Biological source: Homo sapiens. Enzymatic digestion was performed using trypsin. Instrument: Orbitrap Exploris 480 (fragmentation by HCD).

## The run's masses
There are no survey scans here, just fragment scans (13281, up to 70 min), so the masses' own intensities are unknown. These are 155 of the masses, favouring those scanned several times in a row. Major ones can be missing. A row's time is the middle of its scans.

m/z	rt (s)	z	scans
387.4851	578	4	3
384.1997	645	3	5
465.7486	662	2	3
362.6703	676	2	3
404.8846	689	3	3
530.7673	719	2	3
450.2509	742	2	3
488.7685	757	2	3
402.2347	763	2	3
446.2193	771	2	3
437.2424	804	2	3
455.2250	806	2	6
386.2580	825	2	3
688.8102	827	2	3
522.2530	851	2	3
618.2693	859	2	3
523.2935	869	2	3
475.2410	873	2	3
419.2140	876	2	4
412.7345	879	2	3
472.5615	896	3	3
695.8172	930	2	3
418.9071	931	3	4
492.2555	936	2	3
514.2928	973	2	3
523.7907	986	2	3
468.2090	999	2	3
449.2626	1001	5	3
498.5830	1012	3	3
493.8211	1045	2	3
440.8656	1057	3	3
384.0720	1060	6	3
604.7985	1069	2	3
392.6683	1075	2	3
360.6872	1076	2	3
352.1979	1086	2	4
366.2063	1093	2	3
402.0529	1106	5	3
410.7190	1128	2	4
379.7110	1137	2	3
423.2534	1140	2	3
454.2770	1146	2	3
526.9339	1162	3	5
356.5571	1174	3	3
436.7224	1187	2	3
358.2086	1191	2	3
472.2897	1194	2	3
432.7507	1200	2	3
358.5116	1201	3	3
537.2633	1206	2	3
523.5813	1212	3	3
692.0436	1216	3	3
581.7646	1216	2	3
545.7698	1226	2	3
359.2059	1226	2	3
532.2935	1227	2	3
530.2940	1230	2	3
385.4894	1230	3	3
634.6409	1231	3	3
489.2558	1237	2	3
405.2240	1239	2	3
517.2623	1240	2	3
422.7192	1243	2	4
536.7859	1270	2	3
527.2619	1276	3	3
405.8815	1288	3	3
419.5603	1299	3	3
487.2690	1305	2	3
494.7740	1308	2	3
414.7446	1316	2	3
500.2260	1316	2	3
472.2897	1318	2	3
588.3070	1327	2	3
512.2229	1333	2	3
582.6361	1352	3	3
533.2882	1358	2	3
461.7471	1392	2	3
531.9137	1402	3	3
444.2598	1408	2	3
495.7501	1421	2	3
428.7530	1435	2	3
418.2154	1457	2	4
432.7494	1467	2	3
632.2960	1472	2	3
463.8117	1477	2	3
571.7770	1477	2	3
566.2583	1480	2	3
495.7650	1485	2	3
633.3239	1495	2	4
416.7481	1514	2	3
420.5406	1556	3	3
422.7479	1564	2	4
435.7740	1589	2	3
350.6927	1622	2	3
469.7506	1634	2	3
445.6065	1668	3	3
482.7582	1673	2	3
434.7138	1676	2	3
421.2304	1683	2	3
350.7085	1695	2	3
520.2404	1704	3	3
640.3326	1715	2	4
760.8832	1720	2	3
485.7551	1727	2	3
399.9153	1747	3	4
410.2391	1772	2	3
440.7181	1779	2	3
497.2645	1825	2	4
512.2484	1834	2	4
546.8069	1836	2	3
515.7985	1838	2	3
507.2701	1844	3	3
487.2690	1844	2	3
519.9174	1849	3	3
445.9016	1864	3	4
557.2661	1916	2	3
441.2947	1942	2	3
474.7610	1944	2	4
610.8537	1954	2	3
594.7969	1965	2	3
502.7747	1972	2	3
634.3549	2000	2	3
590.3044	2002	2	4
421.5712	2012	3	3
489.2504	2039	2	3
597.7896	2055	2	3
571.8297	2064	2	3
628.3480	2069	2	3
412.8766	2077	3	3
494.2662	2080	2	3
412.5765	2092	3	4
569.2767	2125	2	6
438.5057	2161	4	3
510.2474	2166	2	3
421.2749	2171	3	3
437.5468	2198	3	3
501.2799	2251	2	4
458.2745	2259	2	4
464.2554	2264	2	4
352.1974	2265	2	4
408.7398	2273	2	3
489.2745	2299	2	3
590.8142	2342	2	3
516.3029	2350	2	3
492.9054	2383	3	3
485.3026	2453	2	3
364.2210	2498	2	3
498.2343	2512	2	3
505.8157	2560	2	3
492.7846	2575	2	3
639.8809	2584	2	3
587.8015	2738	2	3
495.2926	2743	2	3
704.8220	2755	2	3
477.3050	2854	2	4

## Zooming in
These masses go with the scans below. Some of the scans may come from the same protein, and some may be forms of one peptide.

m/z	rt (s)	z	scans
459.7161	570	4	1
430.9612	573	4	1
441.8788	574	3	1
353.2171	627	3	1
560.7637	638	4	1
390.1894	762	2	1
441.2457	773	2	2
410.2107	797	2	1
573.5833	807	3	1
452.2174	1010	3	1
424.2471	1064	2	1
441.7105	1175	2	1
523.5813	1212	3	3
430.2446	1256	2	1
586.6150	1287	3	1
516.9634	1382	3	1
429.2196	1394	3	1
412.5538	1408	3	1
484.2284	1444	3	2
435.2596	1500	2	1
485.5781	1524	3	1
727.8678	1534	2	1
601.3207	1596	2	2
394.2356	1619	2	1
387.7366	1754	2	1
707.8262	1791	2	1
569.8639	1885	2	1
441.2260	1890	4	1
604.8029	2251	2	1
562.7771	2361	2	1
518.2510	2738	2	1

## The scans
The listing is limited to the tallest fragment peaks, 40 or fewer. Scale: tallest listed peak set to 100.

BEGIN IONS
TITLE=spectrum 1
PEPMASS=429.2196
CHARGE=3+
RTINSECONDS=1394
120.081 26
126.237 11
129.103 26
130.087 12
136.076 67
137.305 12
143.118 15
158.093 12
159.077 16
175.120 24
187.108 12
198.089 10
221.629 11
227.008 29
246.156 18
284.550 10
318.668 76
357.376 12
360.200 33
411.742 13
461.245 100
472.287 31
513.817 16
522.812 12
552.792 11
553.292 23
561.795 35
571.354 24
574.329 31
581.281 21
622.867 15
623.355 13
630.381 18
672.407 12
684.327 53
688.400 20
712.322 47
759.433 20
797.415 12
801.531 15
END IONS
Candidates, best first:
1) YFRGGMLTNAR (prob. 0.99)
Fragment annotation:
120.081,imm(F)
136.076,imm(Y)
158.093,y1-NH3+
175.120,y1+
246.156,y2+
360.200,y3+
461.245,y4+
552.792,y10-H2O++
561.795,y10++
574.329,y5+
581.281,b5+
684.327,a6+
712.322,b6+

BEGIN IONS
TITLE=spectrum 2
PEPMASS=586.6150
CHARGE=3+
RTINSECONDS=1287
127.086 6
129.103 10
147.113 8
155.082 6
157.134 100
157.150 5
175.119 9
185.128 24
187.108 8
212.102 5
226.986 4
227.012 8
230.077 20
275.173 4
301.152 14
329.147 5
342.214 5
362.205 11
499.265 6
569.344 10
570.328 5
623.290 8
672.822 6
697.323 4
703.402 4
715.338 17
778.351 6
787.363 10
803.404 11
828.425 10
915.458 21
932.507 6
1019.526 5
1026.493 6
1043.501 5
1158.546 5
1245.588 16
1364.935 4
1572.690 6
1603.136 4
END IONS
Candidates, best first:
1) ALGGDVSDQSLESHSQK (prob. 0.99)
Fragment annotation:
129.103,y1-H2O+
147.113,y1+
157.134,a2+
185.128,b2+
187.108,internal VS
230.077,internal GGD
275.173,y2+
329.147,internal GGDV
362.205,y3+
499.265,y4+
623.290,y11++
672.822,y12++
697.323,b8-H2O+
715.338,b8+
778.351,y15-H2O++
787.363,y15++
828.425,y7+
915.458,y8+
1043.501,b11+
1158.546,y10+
1245.588,y11+

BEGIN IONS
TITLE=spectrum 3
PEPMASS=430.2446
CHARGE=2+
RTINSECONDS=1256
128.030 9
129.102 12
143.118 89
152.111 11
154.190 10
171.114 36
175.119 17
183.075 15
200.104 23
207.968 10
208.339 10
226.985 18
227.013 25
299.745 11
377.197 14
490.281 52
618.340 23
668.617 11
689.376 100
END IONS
Candidates, best first:
1) AVAQLMAR (prob. 0.99)
Fragment annotation:
143.118,a2+
171.114,b2+
175.119,y1+
200.104,internal AQ
377.197,y3+
490.281,y4+
618.340,y5+
689.376,y6+

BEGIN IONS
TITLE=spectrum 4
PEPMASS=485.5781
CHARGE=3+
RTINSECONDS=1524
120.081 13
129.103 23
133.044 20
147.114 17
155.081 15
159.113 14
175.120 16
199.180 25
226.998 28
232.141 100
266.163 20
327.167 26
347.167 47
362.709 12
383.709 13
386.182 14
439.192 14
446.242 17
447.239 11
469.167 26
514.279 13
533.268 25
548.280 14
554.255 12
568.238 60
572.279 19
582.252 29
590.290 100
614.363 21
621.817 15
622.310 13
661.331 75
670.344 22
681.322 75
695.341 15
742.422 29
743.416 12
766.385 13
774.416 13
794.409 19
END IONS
Candidates, best first:
1) VSDHEILAGSVDGR (prob. 0.99)
Fragment annotation:
159.113,a2+
175.120,y1+
232.141,y2+
347.167,y3+
439.192,b4+
446.242,y4+
469.167,internal SDHE
533.268,y5+
568.238,b5+
572.279,y6-H2O+
590.290,y6+
661.331,y7+
681.322,b6+
774.416,y8+
794.409,b7+

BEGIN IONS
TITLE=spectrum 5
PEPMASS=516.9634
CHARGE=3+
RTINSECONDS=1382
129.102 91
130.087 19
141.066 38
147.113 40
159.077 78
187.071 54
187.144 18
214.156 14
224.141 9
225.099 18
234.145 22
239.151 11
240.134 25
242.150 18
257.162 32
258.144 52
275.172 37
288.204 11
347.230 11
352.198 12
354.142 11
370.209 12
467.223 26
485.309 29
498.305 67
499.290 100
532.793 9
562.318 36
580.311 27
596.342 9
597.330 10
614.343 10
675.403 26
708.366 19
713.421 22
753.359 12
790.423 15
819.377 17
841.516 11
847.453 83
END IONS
Candidates, best first:
1) HSELLQKVEPLQK (prob. 0.99)
Fragment annotation:
129.102,y1-H2O+
130.087,y1-NH3+
147.113,y1+
225.099,b2+
257.162,y2-H2O+
258.144,y2-NH3+
275.172,y2+
354.142,b3+
467.223,b4+
485.309,y4+
532.793,b9++
580.311,b5+
596.342,y5-H2O+
597.330,y5-NH3+
614.343,y5+
708.366,b6+
713.421,y6+
841.516,y7+
Apparently also in the isolation window: GEGDLSQLSK/2 at m/z 517.26, with b2+ 187.071, y2+ 234.145, y3+ 347.230, y5+ 562.318, y6+ 675.403, y8+ 847.453

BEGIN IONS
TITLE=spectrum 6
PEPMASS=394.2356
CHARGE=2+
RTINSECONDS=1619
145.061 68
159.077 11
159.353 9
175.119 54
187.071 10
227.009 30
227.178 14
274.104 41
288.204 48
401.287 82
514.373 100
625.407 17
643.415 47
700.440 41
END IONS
Candidates, best first:
1) SGELLLR (prob. 0.99)
Fragment annotation:
145.061,b2+
159.077,internal GE-CO
175.119,y1+
187.071,internal GE
227.178,internal LL
274.104,b3+
288.204,y2+
401.287,y3+
514.373,y4+
625.407,y5-H2O+
643.415,y5+
700.440,y6+

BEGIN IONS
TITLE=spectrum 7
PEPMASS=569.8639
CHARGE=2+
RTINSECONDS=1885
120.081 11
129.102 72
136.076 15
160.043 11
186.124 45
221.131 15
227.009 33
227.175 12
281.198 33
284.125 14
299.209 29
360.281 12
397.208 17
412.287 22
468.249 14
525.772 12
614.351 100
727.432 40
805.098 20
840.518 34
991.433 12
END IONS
Candidates, best first:
1) (+57.02)-KILLLEAGPK (prob. 0.20)
2) K(+57.02)ILLLEAGPK (prob. 0.20)
Positional isomers that this scan does not fully resolve.
Fragment annotation (first sequence):
129.102,y1-H2O+
186.124,b1+
227.175,internal IL
281.198,b2-H2O+
299.209,b2+
412.287,b3+
614.351,y6+
727.432,y7+
840.518,y8+

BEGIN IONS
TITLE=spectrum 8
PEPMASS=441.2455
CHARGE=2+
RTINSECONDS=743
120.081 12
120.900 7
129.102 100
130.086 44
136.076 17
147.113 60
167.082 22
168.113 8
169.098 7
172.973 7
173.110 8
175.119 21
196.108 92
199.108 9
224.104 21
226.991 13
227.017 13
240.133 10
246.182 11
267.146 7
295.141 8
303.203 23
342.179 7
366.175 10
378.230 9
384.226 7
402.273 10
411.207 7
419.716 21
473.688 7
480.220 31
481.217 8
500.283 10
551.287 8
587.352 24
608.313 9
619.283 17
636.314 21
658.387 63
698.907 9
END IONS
Candidates, best first:
1) GS(-18.01)PAANVGVK (prob. 0.85)
Fragment annotation:
129.102,y1-H2O+
130.086,y1-NH3+
147.113,y1+
167.082,internal S(-18.01)P
169.098,internal PA
196.108,a3+
224.104,b3+
240.133,internal PAA
246.182,y2+
267.146,a4+
295.141,b4+
303.203,y3+
342.179,internal ANVG
366.175,b5+
378.230,y8++
402.273,y4+
480.220,b6+
587.352,y6+
608.313,a8+
619.283,b8-NH3+
636.314,b8+
658.387,y7+

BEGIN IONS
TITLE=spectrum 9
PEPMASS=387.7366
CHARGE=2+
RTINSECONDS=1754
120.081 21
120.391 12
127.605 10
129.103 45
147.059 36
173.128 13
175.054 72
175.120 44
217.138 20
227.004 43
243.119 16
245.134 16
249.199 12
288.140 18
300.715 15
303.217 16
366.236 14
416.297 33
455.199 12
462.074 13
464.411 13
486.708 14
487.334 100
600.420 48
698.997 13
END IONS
Candidates, best first:
1) MGVALRK (prob. 0.85)
Fragment annotation:
129.103,y1-H2O+
288.140,b3+
303.217,y2+
416.297,y3+
487.334,y4+

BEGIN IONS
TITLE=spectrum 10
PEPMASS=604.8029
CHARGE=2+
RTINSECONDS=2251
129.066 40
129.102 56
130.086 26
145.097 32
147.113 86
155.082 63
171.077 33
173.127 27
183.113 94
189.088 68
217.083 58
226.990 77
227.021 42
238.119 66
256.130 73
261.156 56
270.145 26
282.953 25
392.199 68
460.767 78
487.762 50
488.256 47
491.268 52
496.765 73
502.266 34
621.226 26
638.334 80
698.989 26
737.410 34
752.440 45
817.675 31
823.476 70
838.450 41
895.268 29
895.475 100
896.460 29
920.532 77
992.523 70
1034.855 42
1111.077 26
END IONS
Candidates, best first:
1) TDPGTVFVMNK (prob. 0.99)
Fragment annotation:
129.102,y1-H2O+
130.086,y1-NH3+
147.113,y1+
155.082,internal PG
189.088,a2+
217.083,b2+
238.119,internal PGT-H2O
256.130,internal PGT
261.156,y2+
392.199,y3+
487.762,y9-H2O++
488.256,y9-NH3++
491.268,y4+
496.765,y9++
502.266,internal PGTVF
638.334,y5+
737.410,y6+
838.450,y7+
895.475,y8+
992.523,y9+

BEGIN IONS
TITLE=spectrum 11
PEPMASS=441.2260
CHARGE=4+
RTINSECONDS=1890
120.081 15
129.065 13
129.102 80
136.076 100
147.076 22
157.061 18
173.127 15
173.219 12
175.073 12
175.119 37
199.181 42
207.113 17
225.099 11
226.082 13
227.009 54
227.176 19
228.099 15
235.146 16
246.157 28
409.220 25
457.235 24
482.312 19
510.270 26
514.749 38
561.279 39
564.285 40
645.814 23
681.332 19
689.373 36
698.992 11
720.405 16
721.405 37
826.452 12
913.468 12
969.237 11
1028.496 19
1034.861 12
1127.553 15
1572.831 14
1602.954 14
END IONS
Candidates, best first:
1) LLSSAYVDSHKWEAR (prob. 0.90)
Fragment annotation:
136.076,imm(Y)
147.076,internal SS-CO
157.061,internal SS-H2O
175.073,internal SS
175.119,y1+
199.181,a2+
225.099,internal SH
227.176,b2+
246.157,y2+
457.235,y7++
514.749,y8++
561.279,y4+
564.285,y9++
645.814,y10++
681.332,y11++
689.373,y5+
913.468,y7+
1028.496,y8+
1127.553,y9+

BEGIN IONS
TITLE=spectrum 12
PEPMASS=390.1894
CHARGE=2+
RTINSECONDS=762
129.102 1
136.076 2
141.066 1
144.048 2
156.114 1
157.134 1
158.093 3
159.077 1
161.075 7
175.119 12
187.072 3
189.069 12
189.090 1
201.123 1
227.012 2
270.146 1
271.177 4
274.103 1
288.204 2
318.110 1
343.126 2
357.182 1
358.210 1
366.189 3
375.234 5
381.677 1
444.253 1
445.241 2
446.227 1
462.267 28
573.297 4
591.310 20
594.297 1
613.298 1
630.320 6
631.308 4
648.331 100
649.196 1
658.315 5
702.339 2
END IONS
Candidates, best first:
1) MGESSLR (prob. 0.99)
Fragment annotation:
158.093,y1-NH3+
159.077,internal GE-CO
161.075,a2+
175.119,y1+
187.072,internal GE
189.069,b2+
201.123,internal SL
271.177,y2-NH3+
274.103,internal GES
288.204,y2+
318.110,b3+
358.210,y3-NH3+
375.234,y3+
381.677,parent-NH3++
444.253,y4-H2O+
445.241,y4-NH3+
462.267,y4+
573.297,y5-H2O+
591.310,y5+
630.320,y6-H2O+
631.308,y6-NH3+
648.331,y6+

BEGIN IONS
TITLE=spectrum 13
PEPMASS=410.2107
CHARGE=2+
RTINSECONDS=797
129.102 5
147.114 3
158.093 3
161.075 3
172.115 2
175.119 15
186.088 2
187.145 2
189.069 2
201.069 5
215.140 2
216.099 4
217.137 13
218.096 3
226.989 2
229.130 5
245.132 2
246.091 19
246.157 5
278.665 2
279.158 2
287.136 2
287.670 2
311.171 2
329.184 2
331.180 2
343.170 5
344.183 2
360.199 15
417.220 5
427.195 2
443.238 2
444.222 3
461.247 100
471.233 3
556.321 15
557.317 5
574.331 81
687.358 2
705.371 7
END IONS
Compared with scan 1, this peptide measures about 466.23 Da lighter. Shared peaks include scan 1's y1+, y2+, y3+, y4+ and y5+. Moved by the same mass: scan 1's b6+ to 246.091 (b3+ here).
Candidates, best first:
1) GGMLTNAR (prob. 0.99)
Fragment annotation:
158.093,y1-NH3+
161.075,internal GM-CO
175.119,y1+
186.088,internal NA
187.145,internal LT-CO
189.069,internal GM
215.140,internal LT
216.099,internal TN
217.137,internal ML-CO
218.096,a3+
229.130,y2-NH3+
245.132,internal ML
246.091,b3+
246.157,y2+
278.665,y5-H2O++
279.158,y5-NH3++
287.136,internal TNA
287.670,y5++
311.171,internal LTN-H2O
329.184,internal LTN
343.170,y3-NH3+
344.183,y6-H2O++
360.199,y3+
443.238,y4-H2O+
444.222,y4-NH3+
461.247,y4+
556.321,y5-H2O+
574.331,y5+
687.358,y6-H2O+
705.371,y6+

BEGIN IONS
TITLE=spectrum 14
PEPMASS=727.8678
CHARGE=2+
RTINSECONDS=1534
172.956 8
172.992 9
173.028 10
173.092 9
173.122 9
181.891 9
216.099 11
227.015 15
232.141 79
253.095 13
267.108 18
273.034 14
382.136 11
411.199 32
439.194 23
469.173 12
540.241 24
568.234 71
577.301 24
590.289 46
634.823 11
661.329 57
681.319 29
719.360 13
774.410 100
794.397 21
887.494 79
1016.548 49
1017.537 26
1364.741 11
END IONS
Same neutral mass as scan 4, in a different charge state and at about the same time. Shared peaks include that scan's b4+, b5+, b6+, b7+, y2+, y6+, y7+ and y8+.
Candidates, best first:
1) VSDHEILAGSVDGR (prob. 0.99)
Fragment annotation:
216.099,internal AGS
232.141,y2+
253.095,internal DH
267.108,internal HE
382.136,internal DHE
411.199,a4+
439.194,b4+
540.241,a5+
568.234,b5+
577.301,y11++
590.289,y6+
661.329,y7+
681.319,b6+
774.410,y8+
794.397,b7+
887.494,y9+

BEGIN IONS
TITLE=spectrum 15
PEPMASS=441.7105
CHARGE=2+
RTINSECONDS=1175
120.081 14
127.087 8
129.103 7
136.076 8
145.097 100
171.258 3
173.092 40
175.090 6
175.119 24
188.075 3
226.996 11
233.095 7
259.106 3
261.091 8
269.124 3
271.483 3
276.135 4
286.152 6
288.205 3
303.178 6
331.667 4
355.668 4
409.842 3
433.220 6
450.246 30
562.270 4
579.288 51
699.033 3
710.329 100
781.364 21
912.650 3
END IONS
Candidates, best first:
1) TAMEFQR (prob. 0.99)
Fragment annotation:
120.081,imm(F)
145.097,a2+
173.092,b2+
175.119,y1+
233.095,internal ME-CO
261.091,internal ME
276.135,a3+
286.152,y2-NH3+
303.178,y2+
355.668,y5++
433.220,y3-NH3+
450.246,y3+
579.288,y4+
710.329,y5+
781.364,y6+

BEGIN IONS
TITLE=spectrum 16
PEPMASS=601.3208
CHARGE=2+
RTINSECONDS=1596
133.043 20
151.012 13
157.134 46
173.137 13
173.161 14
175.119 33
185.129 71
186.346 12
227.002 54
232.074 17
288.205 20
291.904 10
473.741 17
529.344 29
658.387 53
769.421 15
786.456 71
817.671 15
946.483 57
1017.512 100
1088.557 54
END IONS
Candidates, best first:
1) IAAC(+57.02)QEQILR (prob. 0.99)
Fragment annotation:
133.043,imm(C(cam))
157.134,a2+
175.119,y1+
185.129,b2+
232.074,internal AC(+57.02)
288.205,y2+
473.741,y7++
529.344,y4+
658.387,y5+
769.421,y6-NH3+
786.456,y6+
946.483,y7+
1017.512,y8+
1088.557,y9+

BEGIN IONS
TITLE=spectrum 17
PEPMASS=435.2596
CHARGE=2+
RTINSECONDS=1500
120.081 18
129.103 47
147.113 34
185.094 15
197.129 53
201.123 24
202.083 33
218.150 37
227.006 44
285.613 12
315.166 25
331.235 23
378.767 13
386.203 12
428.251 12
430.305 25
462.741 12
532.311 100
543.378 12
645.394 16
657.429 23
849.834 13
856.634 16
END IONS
Candidates, best first:
1) DPNIVIAK (prob. 0.98)
Fragment annotation:
129.103,y1-H2O+
147.113,y1+
185.094,a2+
201.123,y2-NH3+
218.150,y2+
331.235,y3+
430.305,y4+
657.429,y6+

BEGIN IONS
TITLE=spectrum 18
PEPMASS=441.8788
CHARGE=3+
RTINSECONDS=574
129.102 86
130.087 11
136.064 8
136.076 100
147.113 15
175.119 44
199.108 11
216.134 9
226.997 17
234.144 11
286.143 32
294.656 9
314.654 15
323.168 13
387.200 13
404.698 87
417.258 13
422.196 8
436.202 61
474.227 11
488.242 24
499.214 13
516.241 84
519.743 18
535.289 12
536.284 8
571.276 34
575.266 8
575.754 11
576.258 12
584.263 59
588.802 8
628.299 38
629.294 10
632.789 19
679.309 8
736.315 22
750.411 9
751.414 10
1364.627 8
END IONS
Candidates, best first:
1) RETEYGPC(+57.02)RR (prob. 0.99)
Fragment annotation:
136.076,imm(Y)
175.119,y1+
286.143,y4-NH3++
294.656,y4++
314.654,y5-NH3++
323.168,y5++
387.200,b3+
404.698,y6++
436.202,parent-NH3+++
474.227,y3-NH3+
499.214,b4-NH3+
516.241,b4+
519.743,y8++
571.276,y4-NH3+
575.266,b9++
575.754,y9-NH3++
576.258,y9-NH3++ isotope
584.263,y9++
628.299,y5-NH3+
679.309,b5+

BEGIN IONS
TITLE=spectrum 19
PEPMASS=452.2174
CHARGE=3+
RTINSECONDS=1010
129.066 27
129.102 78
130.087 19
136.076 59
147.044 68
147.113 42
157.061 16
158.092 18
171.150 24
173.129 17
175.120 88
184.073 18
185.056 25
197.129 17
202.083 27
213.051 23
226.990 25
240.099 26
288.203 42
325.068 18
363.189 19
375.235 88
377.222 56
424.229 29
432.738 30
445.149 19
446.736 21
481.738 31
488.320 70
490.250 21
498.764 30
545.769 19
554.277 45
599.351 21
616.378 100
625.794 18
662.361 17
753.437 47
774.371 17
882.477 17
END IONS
Candidates, best first:
1) NDENEHQLSLR (prob. 0.99)
Fragment annotation:
158.092,y1-NH3+
175.120,y1+
202.083,a2+
213.051,b2-NH3+
288.203,y2+
375.235,y3+
377.222,y6++
432.738,y7-H2O++
488.320,y4+
490.250,y8-NH3++
498.764,y8++
554.277,y9-H2O++
599.351,y5-NH3+
616.378,y5+
753.437,y6+
882.477,y7+

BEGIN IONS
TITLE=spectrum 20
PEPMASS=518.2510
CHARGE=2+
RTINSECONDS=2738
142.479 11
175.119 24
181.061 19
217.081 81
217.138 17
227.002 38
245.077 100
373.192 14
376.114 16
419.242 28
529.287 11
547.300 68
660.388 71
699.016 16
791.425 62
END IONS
Candidates, best first:
1) DEMLQMIR (prob. 0.99)
Fragment annotation:
175.119,y1+
217.081,a2+
245.077,b2+
373.192,internal MLQ
376.114,b3+
419.242,y3+
529.287,y4-H2O+
547.300,y4+
660.388,y5+
791.425,y6+

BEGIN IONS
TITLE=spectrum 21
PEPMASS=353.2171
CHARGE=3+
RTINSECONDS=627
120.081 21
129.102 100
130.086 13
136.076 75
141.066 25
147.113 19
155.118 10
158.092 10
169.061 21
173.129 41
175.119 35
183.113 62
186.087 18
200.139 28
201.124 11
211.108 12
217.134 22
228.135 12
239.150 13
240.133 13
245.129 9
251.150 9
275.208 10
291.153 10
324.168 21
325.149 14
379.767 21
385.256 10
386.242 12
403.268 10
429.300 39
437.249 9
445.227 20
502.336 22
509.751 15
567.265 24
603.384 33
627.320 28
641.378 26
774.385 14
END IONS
Candidates, best first:
1) QVNITVQKK (prob. 0.99)
Fragment annotation:
129.102,y1-H2O+
130.086,y1-NH3+
147.113,y1+
200.139,a2+
211.108,b2-NH3+
228.135,b2+
275.208,y2+
324.168,b3-H2O+
325.149,b3-NH3+
385.256,y3-H2O+
386.242,y3-NH3+
403.268,y3+
437.249,b4-H2O+
502.336,y4+
603.384,y5+

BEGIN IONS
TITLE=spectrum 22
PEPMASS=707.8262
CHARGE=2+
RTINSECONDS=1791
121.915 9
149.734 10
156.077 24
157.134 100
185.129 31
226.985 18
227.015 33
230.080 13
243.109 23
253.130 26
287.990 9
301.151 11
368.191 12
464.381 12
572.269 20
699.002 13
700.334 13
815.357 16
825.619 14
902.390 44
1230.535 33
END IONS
Compared with scan 2, the neutral mass is about 343.19 Da lighter. Shared peaks include scan 2's b2+. Shifted by that mass: that scan's y4+ to 156.077 (y1+ here), y8+ to 572.269 (y5+ here), y10+ to 815.357 (y7+ here), y11+ to 902.390 (y8+ here).
Candidates, best first:
1) ALGGDVSDQSLESH (prob. 0.99)
Fragment annotation:
156.077,y1+
157.134,a2+
185.129,b2+
230.080,internal GGD
243.109,y2+
572.269,y5+
700.334,y6+
815.357,y7+
902.390,y8+
1230.535,y12+

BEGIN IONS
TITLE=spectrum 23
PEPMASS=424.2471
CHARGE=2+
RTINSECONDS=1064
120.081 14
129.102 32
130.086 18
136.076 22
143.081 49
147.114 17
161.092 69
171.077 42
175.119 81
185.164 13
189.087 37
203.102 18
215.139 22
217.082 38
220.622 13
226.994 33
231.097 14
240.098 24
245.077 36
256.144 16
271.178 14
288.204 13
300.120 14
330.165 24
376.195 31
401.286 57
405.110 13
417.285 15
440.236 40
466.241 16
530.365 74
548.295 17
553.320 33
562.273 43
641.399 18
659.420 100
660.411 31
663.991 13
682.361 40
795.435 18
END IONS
Candidates, best first: not identified

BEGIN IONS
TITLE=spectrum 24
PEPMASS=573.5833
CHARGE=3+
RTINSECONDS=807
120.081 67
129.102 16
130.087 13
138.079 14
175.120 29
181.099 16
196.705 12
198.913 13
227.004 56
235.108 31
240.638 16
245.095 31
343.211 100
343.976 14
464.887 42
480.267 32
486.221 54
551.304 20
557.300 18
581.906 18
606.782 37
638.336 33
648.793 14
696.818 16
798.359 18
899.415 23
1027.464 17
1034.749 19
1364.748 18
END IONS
Candidates, best first:
1) FDPM(+15.99)GQQTC(+57.02)SAHPAR (prob. 0.99)
Fragment annotation:
120.081,imm(F)
175.120,y1+
235.108,a2+
240.638,y4++
245.095,b2-H2O+
343.211,y3+
480.267,y4+
486.221,y13+++
551.304,y5+
606.782,y11++
638.336,y6+
798.359,y7+
899.415,y8+
1027.464,y9+

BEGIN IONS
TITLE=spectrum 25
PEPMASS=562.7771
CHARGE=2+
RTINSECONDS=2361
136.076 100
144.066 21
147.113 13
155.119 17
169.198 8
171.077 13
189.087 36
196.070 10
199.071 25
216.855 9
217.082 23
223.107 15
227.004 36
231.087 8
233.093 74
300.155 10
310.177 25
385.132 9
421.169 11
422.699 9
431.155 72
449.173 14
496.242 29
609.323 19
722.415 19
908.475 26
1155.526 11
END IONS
Candidates, best first:
1) DTGELLGEYK (prob. 0.99)
Fragment annotation:
136.076,imm(Y)
147.113,y1+
189.087,a2+
199.071,b2-H2O+
217.082,b2+
300.155,internal GEL
310.177,y2+
385.132,b4-H2O+
496.242,y4+
609.323,y5+
722.415,y6+
908.475,y8+

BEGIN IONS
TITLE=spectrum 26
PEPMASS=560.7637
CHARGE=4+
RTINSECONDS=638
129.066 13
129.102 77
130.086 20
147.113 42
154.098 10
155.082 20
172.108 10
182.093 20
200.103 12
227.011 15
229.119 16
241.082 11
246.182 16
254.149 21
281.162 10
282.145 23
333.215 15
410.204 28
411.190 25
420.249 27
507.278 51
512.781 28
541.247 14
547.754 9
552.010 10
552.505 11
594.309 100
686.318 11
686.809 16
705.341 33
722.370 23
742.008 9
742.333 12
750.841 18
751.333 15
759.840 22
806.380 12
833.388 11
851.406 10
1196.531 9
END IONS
Candidates, best first:
1) QAVEMKNDKSEEEQSSSSVK (prob. 0.99)
Fragment annotation:
129.102,y1-H2O+
130.086,y1-NH3+
147.113,y1+
172.108,a2+
182.093,b2-H2O+
200.103,b2+
229.119,internal VE
246.182,y2+
281.162,b3-H2O+
282.145,b3-NH3+
333.215,y3+
410.204,b4-H2O+
411.190,b4-NH3+
420.249,y4+
507.278,y5+
541.247,b5-H2O+
594.309,y6+
686.318,b12-H2O++
686.809,b12-NH3++
705.341,y7-NH3+
722.370,y7+
750.841,b13-H2O++
751.333,b13-NH3++
759.840,b13++
851.406,y8+
1196.531,y11+

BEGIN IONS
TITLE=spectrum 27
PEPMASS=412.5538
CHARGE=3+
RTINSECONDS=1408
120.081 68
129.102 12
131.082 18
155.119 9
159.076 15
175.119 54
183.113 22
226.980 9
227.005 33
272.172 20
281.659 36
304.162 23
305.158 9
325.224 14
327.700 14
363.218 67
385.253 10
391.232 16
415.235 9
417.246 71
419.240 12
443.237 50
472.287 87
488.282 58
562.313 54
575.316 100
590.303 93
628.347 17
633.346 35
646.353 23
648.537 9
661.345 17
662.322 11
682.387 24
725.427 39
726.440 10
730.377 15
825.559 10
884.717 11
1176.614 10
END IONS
Candidates, best first:
1) TRAGGFASALER (prob. 0.99)
Fragment annotation:
120.081,imm(F)
131.082,internal AS-CO
159.076,internal AS
175.119,y1+
304.162,y2+
417.246,y3+
443.237,b5+
488.282,y4+
562.313,a6+
575.316,y5+
590.303,b6+
628.347,y6-H2O+
633.346,a7+
646.353,y6+
661.345,b7+

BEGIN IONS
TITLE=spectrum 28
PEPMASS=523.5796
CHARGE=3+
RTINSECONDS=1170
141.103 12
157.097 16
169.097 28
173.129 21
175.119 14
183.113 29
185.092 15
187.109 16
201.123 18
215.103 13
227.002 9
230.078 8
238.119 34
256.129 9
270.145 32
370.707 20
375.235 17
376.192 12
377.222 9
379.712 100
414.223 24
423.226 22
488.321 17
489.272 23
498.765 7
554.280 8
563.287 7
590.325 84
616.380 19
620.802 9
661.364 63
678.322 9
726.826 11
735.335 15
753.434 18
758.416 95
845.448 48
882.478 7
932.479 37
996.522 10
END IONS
Relative to scan 19, this peptide measures about 214.09 Da heavier. Shared peaks include that scan's y1+, y3+, y4+, y5+, y6+, y6++, y7+ and y8++.
Candidates, best first:
1) VDNDENEHQLSLR (prob. 0.99)
Fragment annotation:
175.119,y1+
187.109,a2+
215.103,b2+
375.235,y3+
377.222,y6++
488.321,y4+
498.765,y8++
554.280,y9-H2O++
563.287,y9++
616.380,y5+
620.802,y10++
726.826,y12-NH3++
735.335,y12++
753.434,y6+
882.478,y7+
996.522,y8+

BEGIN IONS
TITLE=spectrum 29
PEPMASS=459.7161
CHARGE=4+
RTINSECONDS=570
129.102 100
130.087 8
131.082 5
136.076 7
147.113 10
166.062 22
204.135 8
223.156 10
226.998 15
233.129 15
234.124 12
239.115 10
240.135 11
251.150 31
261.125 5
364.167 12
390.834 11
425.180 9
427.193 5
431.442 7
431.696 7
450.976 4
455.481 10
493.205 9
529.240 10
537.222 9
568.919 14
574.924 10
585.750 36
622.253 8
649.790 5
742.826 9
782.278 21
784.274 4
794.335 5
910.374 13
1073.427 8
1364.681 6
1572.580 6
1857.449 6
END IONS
Candidates, best first: no confident match

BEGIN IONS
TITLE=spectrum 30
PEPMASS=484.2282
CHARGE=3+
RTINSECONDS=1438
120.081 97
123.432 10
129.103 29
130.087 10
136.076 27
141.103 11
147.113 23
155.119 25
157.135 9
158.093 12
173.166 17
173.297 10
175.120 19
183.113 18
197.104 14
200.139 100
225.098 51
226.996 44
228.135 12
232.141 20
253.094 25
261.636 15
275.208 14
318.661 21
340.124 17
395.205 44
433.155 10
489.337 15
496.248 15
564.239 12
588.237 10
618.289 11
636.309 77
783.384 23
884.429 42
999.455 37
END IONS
Candidates, best first:
1) NISHDTFGT(-18.01)TYGR (prob. 0.80)
2) NISHDTFGTT(-18.01)YGR (prob. 0.05)
Positional isomers that this scan does not fully resolve.
Fragment annotation (first sequence):
120.081,imm(F)
136.076,imm(Y)
158.093,y1-NH3+
175.120,y1+
197.104,internal SH-CO
200.139,a2+
225.098,internal SH
228.135,b2+
232.141,y2+
253.094,internal HD
318.661,y6++
340.124,internal SHD
395.205,y3+
496.248,y4+
636.309,y6+
783.384,y7+
884.429,y8+
999.455,y9+

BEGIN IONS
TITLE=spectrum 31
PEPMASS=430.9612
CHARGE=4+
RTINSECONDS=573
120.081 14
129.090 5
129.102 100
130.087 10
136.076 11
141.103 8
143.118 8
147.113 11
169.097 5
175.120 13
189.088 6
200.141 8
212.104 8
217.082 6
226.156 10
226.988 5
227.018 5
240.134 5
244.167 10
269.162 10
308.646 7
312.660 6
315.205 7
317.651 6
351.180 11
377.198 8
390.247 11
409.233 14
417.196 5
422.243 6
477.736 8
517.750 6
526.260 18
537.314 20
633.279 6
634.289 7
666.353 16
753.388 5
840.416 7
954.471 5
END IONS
Candidates, best first:
1) EKHSSTPNSSEFSRK (prob. 0.99)
Fragment annotation:
120.081,imm(F)
129.102,y1-H2O+
130.087,y1-NH3+
147.113,y1+
240.134,b2-H2O+
269.162,y4++
351.180,y9+++
377.198,y6++
390.247,y3+
477.736,y8++
517.750,y9-NH3++
526.260,y9++
537.314,y4+
666.353,y5+
753.388,y6+
840.416,y7+
954.471,y8+

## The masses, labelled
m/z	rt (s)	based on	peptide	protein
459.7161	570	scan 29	unlabelled	-
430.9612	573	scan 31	EKHSSTPNSSEFSRK	SREK1IP1
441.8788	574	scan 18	RETEYGPC(+57.02)RR	IGFBP3
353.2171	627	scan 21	QVNITVQKK	HACD3
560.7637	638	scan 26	QAVEMKNDKSEEEQSSSSVK	HNRNPC
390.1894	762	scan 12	MGESSLR	SMARCA5 (or a close relative)
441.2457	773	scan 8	GS(-18.01)PAANVGVK	TTR of Bos taurus, a contaminant
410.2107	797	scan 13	GGMLTNAR	MRPS2
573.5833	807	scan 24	FDPM(+15.99)GQQTC(+57.02)SAHPAR	NOP10
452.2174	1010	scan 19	NDENEHQLSLR	NPM1
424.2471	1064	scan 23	unlabelled	-
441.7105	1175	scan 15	TAMEFQR	SMARCA1
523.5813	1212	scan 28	VDNDENEHQLSLR	NPM1
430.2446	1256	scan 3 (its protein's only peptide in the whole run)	AVAQLMAR	CBR4 (rests on one peptide)
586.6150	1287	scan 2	ALGGDVSDQSLESHSQK	GPATCH8
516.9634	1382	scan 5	HSELLQKVEPLQK	MRPS28
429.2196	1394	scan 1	YFRGGMLTNAR	MRPS2
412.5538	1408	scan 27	TRAGGFASALER	MRPS28
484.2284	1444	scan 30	NISHDTFGT(-18.01)TYGR (site uncertain)	RPF2
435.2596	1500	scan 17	DPNIVIAK	PDIA3
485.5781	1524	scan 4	VSDHEILAGSVDGR	WDR83
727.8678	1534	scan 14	VSDHEILAGSVDGR	WDR83
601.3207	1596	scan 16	IAAC(+57.02)QEQILR	PDCD2L
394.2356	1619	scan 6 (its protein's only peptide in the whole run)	SGELLLR	PCDHB2 (rests on one peptide)
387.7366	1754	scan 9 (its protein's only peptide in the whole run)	MGVALRK	ODAD2 (rests on one peptide)
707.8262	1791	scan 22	ALGGDVSDQSLESH	GPATCH8
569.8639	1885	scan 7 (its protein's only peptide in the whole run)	(+57.02)-KILLLEAGPK (only a guess)	COQ6, if the peptide is right (rests on one peptide)
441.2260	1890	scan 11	LLSSAYVDSHKWEAR	MRPS27
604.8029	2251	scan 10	TDPGTVFVMNK	MRPL39
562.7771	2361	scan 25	DTGELLGEYK	WDR83
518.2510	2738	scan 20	DEMLQMIR	SMARCA5

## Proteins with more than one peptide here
- Scans 1 and 13: 2 peptides of Small ribosomal subunit protein uS2m (MRPS2, Q9Y399). These scans cover residues 170-180 of its 296 residues.
- Scans 2 and 22: 2 peptides of G patch domain-containing protein 8 (GPATCH8, Q9UKJ3). These scans cover residues 485-501 of its 1502 residues.
- Scans 4, 14 and 25: 2 peptides of WD repeat domain-containing protein 83 (WDR83, Q9BRX9). These scans cover residues 161-174 and 221-230 of its 315 residues.
- Scans 5 and 27: 2 peptides of Small ribosomal subunit protein bS1m (MRPS28, Q9Y2Q9). These scans cover residues 47-71 of its 187 residues.
- Scans 12 and 20: 2 peptides of SWI/SNF-related matrix-associated actin-dependent regulator of chromatin subfamily A member 5 (SMARCA5, O60264). These scans cover residues 648-655 and 695-701 of its 1052 residues. 1 of the peptides could also come from a close relative.
- Scans 19 and 28: 2 peptides of Nucleophosmin (NPM1, P06748). These scans cover residues 33-45 of its 294 residues.